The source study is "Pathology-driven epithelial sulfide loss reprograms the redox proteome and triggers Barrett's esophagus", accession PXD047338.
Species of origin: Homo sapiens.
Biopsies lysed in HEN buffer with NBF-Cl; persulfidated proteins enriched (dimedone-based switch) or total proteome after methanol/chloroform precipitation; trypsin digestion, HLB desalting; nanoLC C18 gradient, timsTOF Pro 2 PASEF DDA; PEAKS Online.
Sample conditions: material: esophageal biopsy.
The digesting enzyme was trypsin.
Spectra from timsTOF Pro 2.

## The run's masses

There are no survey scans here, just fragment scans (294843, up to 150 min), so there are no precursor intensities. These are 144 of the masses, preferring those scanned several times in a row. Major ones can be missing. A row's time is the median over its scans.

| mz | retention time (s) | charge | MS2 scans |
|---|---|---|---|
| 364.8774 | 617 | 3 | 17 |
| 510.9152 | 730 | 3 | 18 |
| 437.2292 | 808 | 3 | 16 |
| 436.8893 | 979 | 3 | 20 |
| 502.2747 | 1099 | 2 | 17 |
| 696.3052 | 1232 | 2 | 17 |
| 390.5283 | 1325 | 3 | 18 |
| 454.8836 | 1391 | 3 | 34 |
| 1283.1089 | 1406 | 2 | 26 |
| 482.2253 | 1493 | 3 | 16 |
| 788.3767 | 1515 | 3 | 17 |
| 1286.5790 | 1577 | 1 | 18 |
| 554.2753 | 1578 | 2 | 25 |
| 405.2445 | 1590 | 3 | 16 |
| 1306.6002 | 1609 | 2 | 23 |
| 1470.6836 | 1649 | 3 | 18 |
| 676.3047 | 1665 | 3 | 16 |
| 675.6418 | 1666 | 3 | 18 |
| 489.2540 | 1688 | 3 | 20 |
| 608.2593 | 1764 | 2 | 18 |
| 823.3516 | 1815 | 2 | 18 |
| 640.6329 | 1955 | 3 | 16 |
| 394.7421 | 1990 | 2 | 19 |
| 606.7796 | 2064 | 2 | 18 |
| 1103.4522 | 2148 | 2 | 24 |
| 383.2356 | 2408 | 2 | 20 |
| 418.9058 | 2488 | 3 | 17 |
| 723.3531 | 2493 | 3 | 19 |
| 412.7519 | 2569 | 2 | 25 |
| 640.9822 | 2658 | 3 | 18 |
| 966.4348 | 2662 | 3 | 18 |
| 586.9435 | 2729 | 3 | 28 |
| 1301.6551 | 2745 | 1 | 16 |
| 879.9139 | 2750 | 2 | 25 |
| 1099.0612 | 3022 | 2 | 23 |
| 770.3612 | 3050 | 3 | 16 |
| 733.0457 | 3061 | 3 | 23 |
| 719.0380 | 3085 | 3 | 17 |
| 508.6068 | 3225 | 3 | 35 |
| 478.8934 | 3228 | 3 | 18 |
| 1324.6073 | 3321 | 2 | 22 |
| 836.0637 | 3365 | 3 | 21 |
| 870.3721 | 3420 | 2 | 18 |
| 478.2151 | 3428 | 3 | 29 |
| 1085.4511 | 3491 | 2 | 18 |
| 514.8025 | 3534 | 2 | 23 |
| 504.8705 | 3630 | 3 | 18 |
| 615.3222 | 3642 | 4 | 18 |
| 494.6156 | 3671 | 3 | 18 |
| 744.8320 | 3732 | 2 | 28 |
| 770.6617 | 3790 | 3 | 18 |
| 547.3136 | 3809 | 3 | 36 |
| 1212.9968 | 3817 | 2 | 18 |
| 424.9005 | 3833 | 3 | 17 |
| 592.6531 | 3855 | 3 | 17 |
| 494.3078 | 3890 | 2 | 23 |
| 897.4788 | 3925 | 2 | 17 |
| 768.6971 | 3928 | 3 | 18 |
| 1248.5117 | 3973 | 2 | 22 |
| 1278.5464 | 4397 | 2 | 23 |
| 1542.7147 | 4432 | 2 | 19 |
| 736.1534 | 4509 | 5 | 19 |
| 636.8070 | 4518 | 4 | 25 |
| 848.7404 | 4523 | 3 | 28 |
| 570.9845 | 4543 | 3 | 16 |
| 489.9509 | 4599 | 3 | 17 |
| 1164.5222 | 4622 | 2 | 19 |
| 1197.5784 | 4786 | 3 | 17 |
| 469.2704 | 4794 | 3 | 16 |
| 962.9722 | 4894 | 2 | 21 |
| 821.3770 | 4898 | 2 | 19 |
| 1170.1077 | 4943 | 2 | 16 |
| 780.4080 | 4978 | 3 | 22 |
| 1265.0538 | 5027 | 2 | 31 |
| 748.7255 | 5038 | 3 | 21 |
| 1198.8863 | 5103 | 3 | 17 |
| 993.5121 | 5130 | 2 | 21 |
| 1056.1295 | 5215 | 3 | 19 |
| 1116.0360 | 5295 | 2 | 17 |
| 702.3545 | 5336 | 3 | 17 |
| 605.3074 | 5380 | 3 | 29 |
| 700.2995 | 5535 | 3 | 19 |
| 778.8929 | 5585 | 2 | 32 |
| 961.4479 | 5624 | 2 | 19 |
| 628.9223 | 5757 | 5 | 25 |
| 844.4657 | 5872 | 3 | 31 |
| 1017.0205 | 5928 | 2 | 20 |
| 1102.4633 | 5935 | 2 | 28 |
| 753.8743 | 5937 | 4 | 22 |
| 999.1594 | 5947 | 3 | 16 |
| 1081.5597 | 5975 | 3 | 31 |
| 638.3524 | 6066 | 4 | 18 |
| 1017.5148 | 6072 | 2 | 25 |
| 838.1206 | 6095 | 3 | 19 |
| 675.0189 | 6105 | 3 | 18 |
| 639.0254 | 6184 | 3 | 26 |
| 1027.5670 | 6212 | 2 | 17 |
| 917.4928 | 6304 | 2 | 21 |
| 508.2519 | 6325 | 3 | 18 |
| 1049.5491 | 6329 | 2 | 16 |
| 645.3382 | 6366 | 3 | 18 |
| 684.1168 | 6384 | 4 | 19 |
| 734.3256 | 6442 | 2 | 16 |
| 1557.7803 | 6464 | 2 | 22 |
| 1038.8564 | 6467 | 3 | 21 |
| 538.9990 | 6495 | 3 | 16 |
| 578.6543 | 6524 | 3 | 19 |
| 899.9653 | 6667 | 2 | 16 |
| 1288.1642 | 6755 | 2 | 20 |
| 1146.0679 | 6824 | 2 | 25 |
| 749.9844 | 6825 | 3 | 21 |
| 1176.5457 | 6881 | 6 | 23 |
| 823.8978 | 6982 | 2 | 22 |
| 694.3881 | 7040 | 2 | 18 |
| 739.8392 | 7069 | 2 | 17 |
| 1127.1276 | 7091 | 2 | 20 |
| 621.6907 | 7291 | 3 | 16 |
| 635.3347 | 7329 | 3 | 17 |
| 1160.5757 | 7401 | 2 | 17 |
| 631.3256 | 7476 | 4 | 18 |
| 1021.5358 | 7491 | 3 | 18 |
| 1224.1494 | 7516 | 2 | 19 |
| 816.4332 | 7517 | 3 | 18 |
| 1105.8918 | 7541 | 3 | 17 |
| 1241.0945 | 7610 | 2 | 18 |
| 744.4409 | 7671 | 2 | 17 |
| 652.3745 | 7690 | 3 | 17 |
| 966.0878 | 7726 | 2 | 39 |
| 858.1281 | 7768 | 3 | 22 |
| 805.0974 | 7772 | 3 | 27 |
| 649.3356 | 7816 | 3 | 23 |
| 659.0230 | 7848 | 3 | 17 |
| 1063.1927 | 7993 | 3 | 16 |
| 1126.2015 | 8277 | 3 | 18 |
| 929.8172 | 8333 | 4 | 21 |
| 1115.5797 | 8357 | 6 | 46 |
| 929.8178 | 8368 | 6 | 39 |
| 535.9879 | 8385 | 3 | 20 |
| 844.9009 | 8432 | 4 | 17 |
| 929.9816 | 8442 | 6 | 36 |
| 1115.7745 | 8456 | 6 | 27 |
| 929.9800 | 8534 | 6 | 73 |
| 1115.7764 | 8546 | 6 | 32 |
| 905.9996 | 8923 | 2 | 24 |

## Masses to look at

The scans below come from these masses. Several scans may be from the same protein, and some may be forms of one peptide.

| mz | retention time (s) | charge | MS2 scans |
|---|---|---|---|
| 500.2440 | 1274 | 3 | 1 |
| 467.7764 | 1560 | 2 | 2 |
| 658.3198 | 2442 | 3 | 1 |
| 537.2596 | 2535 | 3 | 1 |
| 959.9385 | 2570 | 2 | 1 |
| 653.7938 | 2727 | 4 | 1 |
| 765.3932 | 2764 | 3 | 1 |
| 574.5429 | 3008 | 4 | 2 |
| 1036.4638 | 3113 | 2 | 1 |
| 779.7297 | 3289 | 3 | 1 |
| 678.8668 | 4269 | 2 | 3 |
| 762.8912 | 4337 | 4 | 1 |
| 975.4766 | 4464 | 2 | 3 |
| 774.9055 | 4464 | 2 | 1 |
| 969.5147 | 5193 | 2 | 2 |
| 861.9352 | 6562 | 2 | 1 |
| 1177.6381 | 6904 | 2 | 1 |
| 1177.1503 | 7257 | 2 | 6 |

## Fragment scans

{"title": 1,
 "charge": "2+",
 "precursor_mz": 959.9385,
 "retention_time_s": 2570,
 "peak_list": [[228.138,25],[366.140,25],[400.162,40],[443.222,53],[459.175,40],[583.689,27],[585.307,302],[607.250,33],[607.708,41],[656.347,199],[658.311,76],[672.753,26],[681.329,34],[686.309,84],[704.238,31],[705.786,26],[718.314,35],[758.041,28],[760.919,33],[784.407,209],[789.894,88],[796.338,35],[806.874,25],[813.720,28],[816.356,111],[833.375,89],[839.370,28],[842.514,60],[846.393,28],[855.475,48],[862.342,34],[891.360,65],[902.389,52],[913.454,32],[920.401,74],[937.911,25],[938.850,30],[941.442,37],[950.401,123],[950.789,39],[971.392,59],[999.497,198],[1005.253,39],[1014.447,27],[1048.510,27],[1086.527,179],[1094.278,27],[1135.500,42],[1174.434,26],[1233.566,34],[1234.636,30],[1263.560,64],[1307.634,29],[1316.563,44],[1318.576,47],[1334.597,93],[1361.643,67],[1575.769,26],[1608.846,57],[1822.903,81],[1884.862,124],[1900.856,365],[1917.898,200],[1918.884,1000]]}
Possible identities:
  NLNTDQFSSGAQAPNAQR (good, 90%)
Source protein: Grainyhead-like protein 1 homolog (GRHL1, Q9NZI5)
Peak identities: b2 at 228.14, b4 at 443.22, y5 at 585.31, y6 at 656.35, a6 at 658.31, y13²⁺ at 681.33, b6 at 686.31, y7 at 784.41, b7-NH3 at 816.36, b7 at 833.38, y16²⁺ at 846.39, b8-H2O at 902.39, b8 at 920.40, y10 at 999.50, y11 at 1086.53, b11 at 1135.50, b12 at 1263.56, b13 at 1334.60, y13 at 1361.64

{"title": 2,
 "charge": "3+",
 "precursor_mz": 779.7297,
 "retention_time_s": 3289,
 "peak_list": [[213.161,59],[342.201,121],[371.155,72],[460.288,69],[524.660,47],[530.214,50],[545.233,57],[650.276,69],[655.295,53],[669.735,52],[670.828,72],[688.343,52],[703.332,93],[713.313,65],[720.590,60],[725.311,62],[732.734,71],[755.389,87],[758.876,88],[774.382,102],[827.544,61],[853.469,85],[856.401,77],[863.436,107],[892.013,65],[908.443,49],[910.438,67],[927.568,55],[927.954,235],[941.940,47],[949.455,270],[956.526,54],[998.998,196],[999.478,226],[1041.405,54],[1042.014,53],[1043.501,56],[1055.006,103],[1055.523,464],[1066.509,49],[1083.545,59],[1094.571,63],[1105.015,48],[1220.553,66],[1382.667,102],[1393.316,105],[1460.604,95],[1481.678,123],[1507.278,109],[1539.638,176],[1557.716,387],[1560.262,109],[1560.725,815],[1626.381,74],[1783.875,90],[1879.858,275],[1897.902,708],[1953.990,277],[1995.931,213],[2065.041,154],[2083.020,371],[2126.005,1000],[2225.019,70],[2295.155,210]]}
Possible identities:
  LVEVNGENVEK[+43.0058]ETHQQVVSR (tentative, 40%)
  something unlisted (tentative, 60%)
Source protein: Na(+)/H(+) exchange regulatory cofactor NHE-RF1 (NHERF1, O14745), if the peptide is right
Peak identities: b2 at 213.16, b3 at 342.20, y4 at 460.29, y7 at 853.47, y14²⁺ at 863.44, b10-NH3 at 1066.51, b10 at 1083.55, y16-NH3 at 1879.86

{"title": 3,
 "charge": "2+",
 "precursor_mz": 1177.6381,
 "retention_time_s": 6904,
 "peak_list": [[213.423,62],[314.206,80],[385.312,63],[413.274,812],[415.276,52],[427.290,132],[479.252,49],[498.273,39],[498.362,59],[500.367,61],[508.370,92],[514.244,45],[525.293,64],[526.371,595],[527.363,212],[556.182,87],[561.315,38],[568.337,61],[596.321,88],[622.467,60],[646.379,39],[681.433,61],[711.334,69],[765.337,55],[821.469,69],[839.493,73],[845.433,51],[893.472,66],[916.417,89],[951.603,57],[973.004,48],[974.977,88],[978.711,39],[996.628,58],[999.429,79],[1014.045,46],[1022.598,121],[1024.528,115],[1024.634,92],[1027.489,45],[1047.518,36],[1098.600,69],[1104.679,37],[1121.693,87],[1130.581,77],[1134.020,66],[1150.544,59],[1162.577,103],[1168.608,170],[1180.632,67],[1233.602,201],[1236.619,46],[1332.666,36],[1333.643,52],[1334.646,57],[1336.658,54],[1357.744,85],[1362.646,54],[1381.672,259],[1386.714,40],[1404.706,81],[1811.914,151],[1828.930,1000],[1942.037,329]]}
Possible identities:
  SLLVIPNTLAVN[+0.9840]AAQDSTDLVAK (tentative, 45%)
  something unlisted (tentative, 55%)
Source protein: T-complex protein 1 subunit alpha (TCP1, P17987), if the peptide is right
Peak identities: b3 at 314.21, b4 at 413.27, y6 at 646.38, b8-NH3 at 821.47, b9 at 951.60, y10 at 1047.52, b11-NH3 at 1104.68, b11 at 1121.69, y12 at 1233.60, y13 at 1332.67, y18-NH3 at 1811.91, y18 at 1828.93, y19 at 1942.04

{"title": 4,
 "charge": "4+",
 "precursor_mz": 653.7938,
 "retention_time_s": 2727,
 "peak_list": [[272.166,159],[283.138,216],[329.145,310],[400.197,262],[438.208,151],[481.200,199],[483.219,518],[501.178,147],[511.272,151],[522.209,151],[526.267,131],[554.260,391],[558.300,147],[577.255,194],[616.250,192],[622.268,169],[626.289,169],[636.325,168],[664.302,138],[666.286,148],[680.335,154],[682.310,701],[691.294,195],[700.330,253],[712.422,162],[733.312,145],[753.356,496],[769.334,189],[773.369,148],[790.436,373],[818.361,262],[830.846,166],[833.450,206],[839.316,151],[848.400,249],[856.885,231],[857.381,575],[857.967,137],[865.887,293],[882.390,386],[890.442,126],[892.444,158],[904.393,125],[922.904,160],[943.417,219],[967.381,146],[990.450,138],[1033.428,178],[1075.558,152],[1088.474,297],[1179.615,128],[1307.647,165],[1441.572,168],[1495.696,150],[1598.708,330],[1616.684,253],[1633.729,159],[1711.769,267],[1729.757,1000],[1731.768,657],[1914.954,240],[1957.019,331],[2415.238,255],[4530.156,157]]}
Possible identities:
  AQEAPGQAEPPAAAEVQGAGNENEPR, carrying an aluminium ion in place of three protons (+23.958 Da) at an undetermined site (tentative, 40%)
  something unlisted (tentative, 60%)
Source protein: Na(+)/H(+) exchange regulatory cofactor NHE-RF1 (NHERF1, O14745), if the peptide is right
Peak identities: internal PGQ at 283.14, b3 at 329.15, internal PGQAE at 483.22, b6 at 554.26, b7-H2O at 664.30, b7 at 682.31, y14²⁺ at 733.31, b8 at 753.36, y7 at 839.32, y17-H2O²⁺ at 856.89, y17-NH3²⁺ at 857.38, y17²⁺ at 865.89, b9 at 882.39, y9 at 967.38, y16-NH3 at 1616.68, y16 at 1633.73

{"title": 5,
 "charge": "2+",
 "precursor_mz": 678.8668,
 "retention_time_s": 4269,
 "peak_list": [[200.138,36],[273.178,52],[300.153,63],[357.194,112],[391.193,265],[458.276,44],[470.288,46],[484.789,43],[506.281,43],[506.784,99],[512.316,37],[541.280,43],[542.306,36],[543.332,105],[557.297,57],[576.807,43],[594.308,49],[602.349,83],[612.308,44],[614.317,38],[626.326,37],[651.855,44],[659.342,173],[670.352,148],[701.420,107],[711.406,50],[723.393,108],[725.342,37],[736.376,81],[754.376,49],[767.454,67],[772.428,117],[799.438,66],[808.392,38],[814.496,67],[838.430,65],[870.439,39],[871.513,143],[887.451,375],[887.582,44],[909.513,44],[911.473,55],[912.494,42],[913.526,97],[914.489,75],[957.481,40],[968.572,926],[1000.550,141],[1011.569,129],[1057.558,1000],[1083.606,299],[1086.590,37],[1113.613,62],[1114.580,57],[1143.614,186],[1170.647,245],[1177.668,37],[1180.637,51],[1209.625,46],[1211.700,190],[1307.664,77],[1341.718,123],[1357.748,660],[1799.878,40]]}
Possible identities:
  WIGLDLSN[+0.9840]GKPR (good, 90%)
Source protein: T-complex protein 1 subunit alpha (TCP1, P17987)
Peak identities: b3 at 357.19, y6 at 659.34, parent-NH3²⁺ at 670.35, y7 at 772.43, y8-NH3 at 870.44, y8 at 887.45, b9 at 957.48, y9 at 1000.55, y10 at 1057.56, y11 at 1170.65

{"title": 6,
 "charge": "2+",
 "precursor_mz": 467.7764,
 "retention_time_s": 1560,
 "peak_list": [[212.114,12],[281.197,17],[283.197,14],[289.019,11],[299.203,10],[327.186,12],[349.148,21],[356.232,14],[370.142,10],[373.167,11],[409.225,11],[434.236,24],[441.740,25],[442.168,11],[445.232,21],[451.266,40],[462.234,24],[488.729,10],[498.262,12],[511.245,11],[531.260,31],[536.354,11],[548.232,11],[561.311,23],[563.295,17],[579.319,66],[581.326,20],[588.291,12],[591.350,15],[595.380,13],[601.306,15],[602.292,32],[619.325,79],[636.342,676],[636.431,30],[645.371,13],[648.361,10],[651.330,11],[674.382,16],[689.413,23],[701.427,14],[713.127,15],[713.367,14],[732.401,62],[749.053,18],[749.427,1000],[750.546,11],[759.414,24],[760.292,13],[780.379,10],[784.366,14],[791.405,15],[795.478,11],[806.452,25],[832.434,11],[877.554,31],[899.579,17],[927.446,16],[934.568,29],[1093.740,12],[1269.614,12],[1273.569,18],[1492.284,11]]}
Possible identities:
  GKLGQYIR (firm, 99%)
Source protein: Na(+)/H(+) exchange regulatory cofactor NHE-RF1 (NHERF1, O14745)
Peak identities: b3-H2O at 281.20, b3 at 299.20, internal GQY at 349.15, b4 at 356.23, y3-NH3 at 434.24, y3 at 451.27, internal LGQY at 462.23, y4-H2O at 561.31, y4 at 579.32, y5-NH3 at 619.33, y5 at 636.34, y6-NH3 at 732.40, y6 at 749.43

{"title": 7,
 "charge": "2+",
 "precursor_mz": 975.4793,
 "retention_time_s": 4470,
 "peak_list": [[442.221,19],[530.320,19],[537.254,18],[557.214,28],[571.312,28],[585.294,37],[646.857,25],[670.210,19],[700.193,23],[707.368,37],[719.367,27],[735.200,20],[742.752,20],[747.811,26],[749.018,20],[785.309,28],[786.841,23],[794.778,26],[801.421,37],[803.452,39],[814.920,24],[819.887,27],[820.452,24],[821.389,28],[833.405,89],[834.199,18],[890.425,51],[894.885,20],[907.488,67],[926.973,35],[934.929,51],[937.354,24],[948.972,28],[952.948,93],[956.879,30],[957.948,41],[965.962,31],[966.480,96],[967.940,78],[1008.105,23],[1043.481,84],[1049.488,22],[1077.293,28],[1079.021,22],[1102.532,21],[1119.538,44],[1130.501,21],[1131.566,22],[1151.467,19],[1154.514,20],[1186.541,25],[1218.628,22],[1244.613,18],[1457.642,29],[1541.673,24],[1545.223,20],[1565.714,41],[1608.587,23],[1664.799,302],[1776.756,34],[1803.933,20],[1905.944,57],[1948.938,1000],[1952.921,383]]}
Possible identities:
  GIDPPQVLSPDM[+15.9949]VPPSER (good, 90%)
Source protein: Epidermal growth factor receptor substrate 15-like 1 (EPS15L1, Q9UBC2)
Peak identities: y5 at 585.29, b7 at 707.37, b8 at 820.45, y16²⁺ at 890.43, b9 at 907.49, parent-H2O²⁺ at 966.48, y9 at 1043.48, b11-NH3 at 1102.53, b11 at 1119.54, y10 at 1130.50, y15 at 1664.80

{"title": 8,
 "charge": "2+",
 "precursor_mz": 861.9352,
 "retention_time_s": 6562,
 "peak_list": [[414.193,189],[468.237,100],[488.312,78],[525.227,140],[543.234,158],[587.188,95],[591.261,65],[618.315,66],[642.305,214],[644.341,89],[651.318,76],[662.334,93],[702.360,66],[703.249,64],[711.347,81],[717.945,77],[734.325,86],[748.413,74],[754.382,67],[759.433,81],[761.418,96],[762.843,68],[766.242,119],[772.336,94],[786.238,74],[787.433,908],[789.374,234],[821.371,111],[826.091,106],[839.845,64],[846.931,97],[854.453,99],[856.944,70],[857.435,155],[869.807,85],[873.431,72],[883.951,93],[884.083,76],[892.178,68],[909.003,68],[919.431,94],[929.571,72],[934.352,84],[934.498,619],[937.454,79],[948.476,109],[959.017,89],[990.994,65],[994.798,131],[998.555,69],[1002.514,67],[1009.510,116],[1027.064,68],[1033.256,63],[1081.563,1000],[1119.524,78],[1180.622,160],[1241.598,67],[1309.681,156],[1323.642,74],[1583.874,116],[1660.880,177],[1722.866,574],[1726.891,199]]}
Possible identities:
  EGVQEVFFPSDLSLR (good, 90%)
Source protein: Grainyhead-like protein 1 homolog (GRHL1, Q9NZI5)
Peak identities: b4 at 414.19, y4 at 488.31, b5-H2O at 525.23, b5 at 543.23, b6 at 642.31, b7-NH3 at 772.34, y7 at 787.43, b7 at 789.37, b8-NH3 at 919.43, y8 at 934.50, y9 at 1081.56, y10 at 1180.62, y11 at 1309.68, parent at 1722.87

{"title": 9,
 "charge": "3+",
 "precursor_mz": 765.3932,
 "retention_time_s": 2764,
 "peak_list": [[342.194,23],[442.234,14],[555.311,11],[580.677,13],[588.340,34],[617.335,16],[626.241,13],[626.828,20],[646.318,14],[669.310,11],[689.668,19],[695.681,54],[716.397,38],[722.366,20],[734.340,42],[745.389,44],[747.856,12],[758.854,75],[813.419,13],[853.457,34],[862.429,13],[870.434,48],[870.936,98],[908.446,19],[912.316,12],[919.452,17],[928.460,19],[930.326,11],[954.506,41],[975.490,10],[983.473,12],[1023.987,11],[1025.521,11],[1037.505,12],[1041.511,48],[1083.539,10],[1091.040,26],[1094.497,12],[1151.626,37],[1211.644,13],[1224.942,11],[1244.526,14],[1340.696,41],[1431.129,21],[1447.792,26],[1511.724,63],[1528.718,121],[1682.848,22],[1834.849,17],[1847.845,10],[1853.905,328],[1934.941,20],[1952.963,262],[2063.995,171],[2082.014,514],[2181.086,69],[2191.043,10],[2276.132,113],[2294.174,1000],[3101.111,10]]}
Possible identities:
  LVEVNGENVEKETHQQVVSR (firm, 99%)
Source protein: Na(+)/H(+) exchange regulatory cofactor NHE-RF1 (NHERF1, O14745)
Peak identities: b5 at 555.31, y5 at 588.34, y6 at 716.40, y7 at 853.46, y15²⁺ at 870.43, y15²⁺+i at 870.94, b9 at 954.51, y18²⁺ at 1041.51, b10 at 1083.54, y19²⁺ at 1091.04, b11 at 1211.64, b12 at 1340.70, y14 at 1682.85, y16 at 1853.91, y17-H2O at 1934.94, y17 at 1952.96, y18-H2O at 2064.00, y18 at 2082.01, y19 at 2181.09, parent at 2294.17

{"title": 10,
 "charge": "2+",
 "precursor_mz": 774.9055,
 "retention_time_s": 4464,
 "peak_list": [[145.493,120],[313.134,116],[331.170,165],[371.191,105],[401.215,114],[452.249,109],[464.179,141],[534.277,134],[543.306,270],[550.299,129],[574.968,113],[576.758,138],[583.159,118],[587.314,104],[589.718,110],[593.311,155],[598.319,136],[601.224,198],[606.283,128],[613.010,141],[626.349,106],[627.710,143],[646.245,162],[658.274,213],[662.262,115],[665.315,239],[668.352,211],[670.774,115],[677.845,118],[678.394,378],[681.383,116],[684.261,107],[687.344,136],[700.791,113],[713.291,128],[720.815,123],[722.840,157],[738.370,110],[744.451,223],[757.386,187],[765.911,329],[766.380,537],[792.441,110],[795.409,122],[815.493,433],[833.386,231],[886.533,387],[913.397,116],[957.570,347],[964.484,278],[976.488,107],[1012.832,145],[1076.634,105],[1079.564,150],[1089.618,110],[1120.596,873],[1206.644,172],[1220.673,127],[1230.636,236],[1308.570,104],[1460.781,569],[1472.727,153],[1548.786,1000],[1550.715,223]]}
Possible identities:
  SQNVM[+31.9898]AAASIANIVK (tentative, 40%)
  something unlisted (tentative, 60%)
Source protein: T-complex protein 1 subunit alpha (TCP1, P17987), if the peptide is right
Peak identities: b6-NH3 at 646.25, y7 at 744.45, parent-H2O²⁺ at 765.91, parent-NH3²⁺ at 766.38, y8 at 815.49, y9 at 886.53, y10 at 957.57, y11 at 1120.60, parent at 1548.79

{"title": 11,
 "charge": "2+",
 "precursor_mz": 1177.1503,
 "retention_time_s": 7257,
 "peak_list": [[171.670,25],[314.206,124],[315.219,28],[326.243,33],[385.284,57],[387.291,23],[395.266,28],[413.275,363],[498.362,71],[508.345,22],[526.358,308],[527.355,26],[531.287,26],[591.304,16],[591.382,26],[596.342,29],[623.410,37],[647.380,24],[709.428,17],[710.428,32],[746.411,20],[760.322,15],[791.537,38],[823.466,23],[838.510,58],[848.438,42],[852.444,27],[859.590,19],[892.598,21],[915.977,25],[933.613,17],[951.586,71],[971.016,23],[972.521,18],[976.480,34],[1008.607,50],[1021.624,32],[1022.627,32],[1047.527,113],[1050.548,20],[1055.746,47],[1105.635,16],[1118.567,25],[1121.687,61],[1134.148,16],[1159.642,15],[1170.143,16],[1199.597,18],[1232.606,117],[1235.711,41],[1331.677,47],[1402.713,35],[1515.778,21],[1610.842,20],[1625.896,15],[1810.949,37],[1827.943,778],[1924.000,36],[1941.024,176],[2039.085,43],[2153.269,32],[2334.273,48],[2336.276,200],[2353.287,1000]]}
Possible identities:
  SLLVIPNTLAVNAAQDSTDLVAK (firm, 99%)
Source protein: T-complex protein 1 subunit alpha (TCP1, P17987)
Peak identities: b3 at 314.21, internal LLV at 326.24, b4-H2O at 395.27, b4 at 413.28, a5 at 498.36, b5-H2O at 508.35, b5 at 526.36, internal PNTLAV at 596.34, b6 at 623.41, b8 at 838.51, y8 at 848.44, b9 at 951.59, y19²⁺ at 971.02, b10 at 1022.63, y10 at 1047.53, y11 at 1118.57, b11 at 1121.69, y12 at 1232.61, y13 at 1331.68, y14 at 1402.71, y18 at 1827.94, b19 at 1924.00, y19 at 1941.02, parent at 2353.29

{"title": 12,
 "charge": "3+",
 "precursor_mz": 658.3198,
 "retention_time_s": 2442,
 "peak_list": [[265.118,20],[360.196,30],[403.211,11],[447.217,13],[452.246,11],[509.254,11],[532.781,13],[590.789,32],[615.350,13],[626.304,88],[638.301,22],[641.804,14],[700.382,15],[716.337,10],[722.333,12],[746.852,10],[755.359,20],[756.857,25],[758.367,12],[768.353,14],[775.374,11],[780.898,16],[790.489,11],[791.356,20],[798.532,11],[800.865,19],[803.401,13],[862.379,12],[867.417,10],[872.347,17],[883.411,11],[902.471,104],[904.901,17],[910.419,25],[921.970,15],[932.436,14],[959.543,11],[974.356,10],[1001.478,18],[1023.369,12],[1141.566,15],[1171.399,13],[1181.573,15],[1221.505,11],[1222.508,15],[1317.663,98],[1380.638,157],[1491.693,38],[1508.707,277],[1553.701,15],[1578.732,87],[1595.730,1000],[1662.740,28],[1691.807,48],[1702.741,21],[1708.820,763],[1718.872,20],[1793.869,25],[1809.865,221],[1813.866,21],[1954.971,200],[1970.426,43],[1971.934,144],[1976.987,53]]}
Possible identities:
  YTISQEAYDQRQDTVR (firm, 99%)
Source protein: Tubulin-folding cofactor B (TBCB, Q99426)
Peak identities: b2 at 265.12, b3-H2O at 360.20, b4-H2O at 447.22, y8²⁺ at 509.25, y9²⁺ at 590.79, y10²⁺ at 626.30, b6 at 722.33, y7 at 902.47, y11 at 1380.64, y12-NH3 at 1491.69, y12 at 1508.71, y13-NH3 at 1578.73, y13 at 1595.73, y14-NH3 at 1691.81, y14 at 1708.82, y15 at 1809.87

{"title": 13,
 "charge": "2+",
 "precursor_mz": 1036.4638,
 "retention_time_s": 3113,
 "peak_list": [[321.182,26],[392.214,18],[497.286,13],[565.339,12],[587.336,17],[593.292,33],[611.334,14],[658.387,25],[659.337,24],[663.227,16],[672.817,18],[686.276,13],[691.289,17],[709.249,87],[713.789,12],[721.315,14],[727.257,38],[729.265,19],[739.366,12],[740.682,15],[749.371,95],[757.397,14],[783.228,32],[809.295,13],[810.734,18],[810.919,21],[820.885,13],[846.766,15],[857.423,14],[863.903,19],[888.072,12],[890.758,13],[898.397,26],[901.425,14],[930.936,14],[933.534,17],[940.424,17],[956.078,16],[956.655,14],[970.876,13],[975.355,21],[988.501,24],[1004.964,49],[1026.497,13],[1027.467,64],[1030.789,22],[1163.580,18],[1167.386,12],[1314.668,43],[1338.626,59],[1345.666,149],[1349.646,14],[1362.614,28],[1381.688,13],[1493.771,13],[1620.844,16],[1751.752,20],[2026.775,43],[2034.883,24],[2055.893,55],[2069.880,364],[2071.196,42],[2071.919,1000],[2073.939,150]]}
Possible identities:
  M[+15.9949]EDTSFPSGGNAIGVNSASSK (good, 90%)
Source protein: Protein enabled homolog (ENAH, Q8N8S7)
Peak identities: y3 at 321.18, y4 at 392.21, y6 at 593.29, b6-H2O at 709.25, b6 at 727.26, y8 at 749.37, parent-H2O²⁺ at 1027.47, y15 at 1345.67, b18 at 1751.75, parent at 2071.92

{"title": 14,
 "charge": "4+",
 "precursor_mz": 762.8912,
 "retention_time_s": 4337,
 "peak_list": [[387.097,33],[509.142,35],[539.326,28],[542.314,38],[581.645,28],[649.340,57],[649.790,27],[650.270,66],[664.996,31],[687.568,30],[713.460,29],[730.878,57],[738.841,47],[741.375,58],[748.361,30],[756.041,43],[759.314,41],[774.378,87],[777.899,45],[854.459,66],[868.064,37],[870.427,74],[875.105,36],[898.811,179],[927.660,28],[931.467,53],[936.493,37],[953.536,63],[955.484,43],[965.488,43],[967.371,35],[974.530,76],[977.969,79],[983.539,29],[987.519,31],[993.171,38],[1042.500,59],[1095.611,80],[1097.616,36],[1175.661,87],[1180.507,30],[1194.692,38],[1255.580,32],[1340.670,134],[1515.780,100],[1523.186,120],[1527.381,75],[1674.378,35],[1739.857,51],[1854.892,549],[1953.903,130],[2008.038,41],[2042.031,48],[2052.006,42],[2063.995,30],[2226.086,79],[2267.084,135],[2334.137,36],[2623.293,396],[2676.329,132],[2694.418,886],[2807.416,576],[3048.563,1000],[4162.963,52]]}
Possible identities:
  AGLLAGDRLVEVN[+0.9840]GENVEKETHQQVVSR (fair, 65%)
  something unlisted (speculative, 35%)
Source protein: Na(+)/H(+) exchange regulatory cofactor NHE-RF1 (NHERF1, O14745), if the peptide is right
Peak identities: y26⁴⁺ at 730.88, y15²⁺ at 870.43, y23³⁺ at 875.11, y25³⁺ at 936.49, y27³⁺ at 993.17, b11 at 1095.61, b12 at 1194.69, y11 at 1340.67, y15 at 1739.86, y16 at 1854.89, y23 at 2623.29, y24-H2O at 2676.33, y25 at 2807.42, parent at 3048.56

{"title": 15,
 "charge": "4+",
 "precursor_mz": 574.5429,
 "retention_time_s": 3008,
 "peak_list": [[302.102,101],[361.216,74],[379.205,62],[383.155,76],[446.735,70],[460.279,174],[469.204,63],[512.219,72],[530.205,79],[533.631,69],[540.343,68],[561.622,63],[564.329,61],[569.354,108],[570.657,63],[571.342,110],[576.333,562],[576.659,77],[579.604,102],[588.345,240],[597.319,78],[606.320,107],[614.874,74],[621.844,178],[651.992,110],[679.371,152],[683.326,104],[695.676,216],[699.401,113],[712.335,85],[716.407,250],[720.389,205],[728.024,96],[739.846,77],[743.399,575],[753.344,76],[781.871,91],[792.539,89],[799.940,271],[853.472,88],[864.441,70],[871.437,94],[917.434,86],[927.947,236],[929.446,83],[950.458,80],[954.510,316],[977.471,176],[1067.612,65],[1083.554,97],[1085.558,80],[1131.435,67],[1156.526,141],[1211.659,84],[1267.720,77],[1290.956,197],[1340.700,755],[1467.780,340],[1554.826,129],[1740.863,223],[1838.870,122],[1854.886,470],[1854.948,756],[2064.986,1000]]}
Against scan 9, this peptide measures about 0.98 Da heavier. Recurring here: scan 9's y5, y6 and y7. Moved by the same mass: that scan's y16 to 1854.89.
Possible identities:
  LVEVN[+0.9840]GENVEKETHQQVVSR (good, 85%)
  LVEVNGEN[+0.9840]VEKETHQQVVSR (speculative, 10%)
Source protein: Na(+)/H(+) exchange regulatory cofactor NHE-RF1 (NHERF1, O14745)
Peak identities (top candidate): y3 at 361.22, y4 at 460.28, y14³⁺ at 561.62, y5 at 588.35, y10-H2O²⁺ at 597.32, y10²⁺ at 606.32, y17³⁺ at 651.99, y6 at 716.41, y12²⁺ at 720.39, y19³⁺ at 728.02, b14-NH3²⁺ at 781.87, y7 at 853.47, y16²⁺ at 927.95, y8 at 954.51, y17²⁺ at 977.47, y9 at 1083.55, y10 at 1211.66, y11 at 1340.70, y16 at 1854.89, y18-H2O at 2064.99

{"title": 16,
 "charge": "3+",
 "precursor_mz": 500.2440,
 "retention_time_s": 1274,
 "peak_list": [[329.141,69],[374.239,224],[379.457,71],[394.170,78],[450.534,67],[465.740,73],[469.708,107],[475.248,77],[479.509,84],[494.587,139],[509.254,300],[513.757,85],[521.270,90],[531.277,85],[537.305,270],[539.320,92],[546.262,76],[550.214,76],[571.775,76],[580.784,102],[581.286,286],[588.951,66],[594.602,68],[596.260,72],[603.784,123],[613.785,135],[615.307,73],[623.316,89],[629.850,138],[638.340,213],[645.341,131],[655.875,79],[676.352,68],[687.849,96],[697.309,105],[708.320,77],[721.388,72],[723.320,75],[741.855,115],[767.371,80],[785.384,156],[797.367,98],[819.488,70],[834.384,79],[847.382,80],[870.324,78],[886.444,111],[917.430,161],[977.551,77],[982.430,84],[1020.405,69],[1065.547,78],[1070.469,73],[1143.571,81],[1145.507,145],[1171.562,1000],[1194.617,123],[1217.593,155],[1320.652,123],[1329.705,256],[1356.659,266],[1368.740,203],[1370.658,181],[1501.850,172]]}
Possible identities:
  QKPGDSTM[+15.9949]TYLNK (firm, 99%)
Source protein: Grainyhead-like protein 1 homolog (GRHL1, Q9NZI5)
Peak identities: y3 at 374.24, y4 at 537.31, b6-NH3 at 596.26, y5 at 638.34, b7-NH3 at 697.31, y6-CH4SO at 721.39, y6-H2O at 767.37, y6 at 785.38, y7 at 886.44, y9-H2O at 1070.47, y10 at 1145.51, y12 at 1370.66

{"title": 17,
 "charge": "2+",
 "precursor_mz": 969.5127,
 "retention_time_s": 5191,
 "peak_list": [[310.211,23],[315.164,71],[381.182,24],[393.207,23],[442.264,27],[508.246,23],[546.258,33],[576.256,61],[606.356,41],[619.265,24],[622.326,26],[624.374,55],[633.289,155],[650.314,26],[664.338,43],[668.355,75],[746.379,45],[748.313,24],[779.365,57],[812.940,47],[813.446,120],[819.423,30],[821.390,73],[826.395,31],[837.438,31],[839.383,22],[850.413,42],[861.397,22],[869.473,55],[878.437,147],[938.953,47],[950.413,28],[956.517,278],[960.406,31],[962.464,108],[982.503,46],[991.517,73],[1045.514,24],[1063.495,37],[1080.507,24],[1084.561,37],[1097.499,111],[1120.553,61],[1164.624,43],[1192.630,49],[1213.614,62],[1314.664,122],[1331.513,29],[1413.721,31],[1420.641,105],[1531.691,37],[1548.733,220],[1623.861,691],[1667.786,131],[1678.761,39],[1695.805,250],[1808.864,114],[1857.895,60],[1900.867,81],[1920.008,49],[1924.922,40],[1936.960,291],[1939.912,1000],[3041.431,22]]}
Possible identities:
  NSIPIVTEQPLISAGENR (firm, 99%)
Source protein: Grainyhead-like protein 1 homolog (GRHL1, Q9NZI5)
Peak identities: internal PIV at 310.21, b3 at 315.16, y5 at 546.26, b6-H2O at 606.36, b6 at 624.37, y6 at 633.29, internal PIVTEQ at 668.36, y7 at 746.38, b8-NH3 at 837.44, y9 at 956.52, b9 at 982.50, y10 at 1084.56, b11 at 1192.63, y11 at 1213.61, y12 at 1314.66, y13 at 1413.72, y15 at 1623.86

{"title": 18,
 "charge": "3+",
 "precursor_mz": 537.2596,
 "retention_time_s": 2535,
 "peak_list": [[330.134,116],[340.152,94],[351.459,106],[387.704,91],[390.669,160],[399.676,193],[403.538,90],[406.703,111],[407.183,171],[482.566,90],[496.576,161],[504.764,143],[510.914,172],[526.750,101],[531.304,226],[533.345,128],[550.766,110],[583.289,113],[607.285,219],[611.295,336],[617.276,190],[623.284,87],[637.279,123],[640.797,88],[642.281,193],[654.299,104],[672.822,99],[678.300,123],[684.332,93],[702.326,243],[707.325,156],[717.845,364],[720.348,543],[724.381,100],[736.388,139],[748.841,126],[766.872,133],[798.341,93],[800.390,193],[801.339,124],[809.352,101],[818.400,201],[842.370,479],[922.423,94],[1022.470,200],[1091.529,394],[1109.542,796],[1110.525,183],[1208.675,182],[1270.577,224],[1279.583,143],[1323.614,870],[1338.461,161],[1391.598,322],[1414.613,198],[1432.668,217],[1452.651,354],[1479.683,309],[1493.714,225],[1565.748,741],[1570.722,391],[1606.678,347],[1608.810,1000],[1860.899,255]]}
Possible identities:
  IEDVTPIPSDSTRR with an aluminium ion in place of three protons (+23.958 Da); the site is not settled (tentative, 40%)
  something unlisted (tentative, 60%)
Source protein: Small ribosomal subunit protein uS11 (RPS14, P62263), if the peptide is right
Peak identities: b3-H2O at 340.15, y9²⁺ at 526.75, y12²⁺ at 684.33, y13²⁺ at 748.84, y7 at 842.37, b12 at 1279.58, y13-NH3 at 1479.68

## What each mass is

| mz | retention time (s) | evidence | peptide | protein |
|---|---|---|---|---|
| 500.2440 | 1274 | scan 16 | QKPGDSTM[+15.9949]TYLNK | GRHL1 |
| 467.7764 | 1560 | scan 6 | GKLGQYIR | NHERF1 |
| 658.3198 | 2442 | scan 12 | YTISQEAYDQRQDTVR | TBCB |
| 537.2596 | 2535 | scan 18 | IEDVTPIPSDSTRR with an aluminium ion in place of three protons (+23.958 Da); the site is not settled (only a guess) | RPS14, if the peptide is right |
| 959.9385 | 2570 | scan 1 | NLNTDQFSSGAQAPNAQR | GRHL1 |
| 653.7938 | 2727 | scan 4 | AQEAPGQAEPPAAAEVQGAGNENEPR with an aluminium ion in place of three protons (+23.958 Da); the site is not settled (only a guess) | NHERF1, if the peptide is right |
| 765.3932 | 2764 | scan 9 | LVEVNGENVEKETHQQVVSR | NHERF1 |
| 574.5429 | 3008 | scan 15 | LVEVN[+0.9840]GENVEKETHQQVVSR (site uncertain) | NHERF1 |
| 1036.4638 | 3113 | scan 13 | M[+15.9949]EDTSFPSGGNAIGVNSASSK | ENAH |
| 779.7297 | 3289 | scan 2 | LVEVNGENVEK[+43.0058]ETHQQVVSR (only a guess) | NHERF1, if the peptide is right |
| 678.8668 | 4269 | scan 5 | WIGLDLSN[+0.9840]GKPR | TCP1 |
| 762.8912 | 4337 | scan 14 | AGLLAGDRLVEVN[+0.9840]GENVEKETHQQVVSR (uncertain) | NHERF1, if the peptide is right |
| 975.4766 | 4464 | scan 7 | GIDPPQVLSPDM[+15.9949]VPPSER | EPS15L1 |
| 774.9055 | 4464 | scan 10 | SQNVM[+31.9898]AAASIANIVK (only a guess) | TCP1, if the peptide is right |
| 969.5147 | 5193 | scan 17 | NSIPIVTEQPLISAGENR | GRHL1 |
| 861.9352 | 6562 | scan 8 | EGVQEVFFPSDLSLR | GRHL1 |
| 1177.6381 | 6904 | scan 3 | SLLVIPNTLAVN[+0.9840]AAQDSTDLVAK (only a guess) | TCP1, if the peptide is right |
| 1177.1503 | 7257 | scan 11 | SLLVIPNTLAVNAAQDSTDLVAK | TCP1 |

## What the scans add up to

- Scans 1, 8, 16 and 17: 4 peptides of Grainyhead-like protein 1 homolog (GRHL1, Q9NZI5). These scans cover residues 94-111, 189-206, 219-233 and 264-276 of its 618 residues.
- Scans 5 and 11: 2 peptides of T-complex protein 1 subunit alpha (TCP1, P17987). These scans cover residues 444-466 and 485-496 of its 556 residues. Scans 3 and 10 may belong here too.
- Scans 6, 9 and 15: 2 peptides of Na(+)/H(+) exchange regulatory cofactor NHE-RF1 (NHERF1, O14745). These scans cover residues 33-40 and 59-78 of its 358 residues. Scans 2, 4 and 14 may belong here too.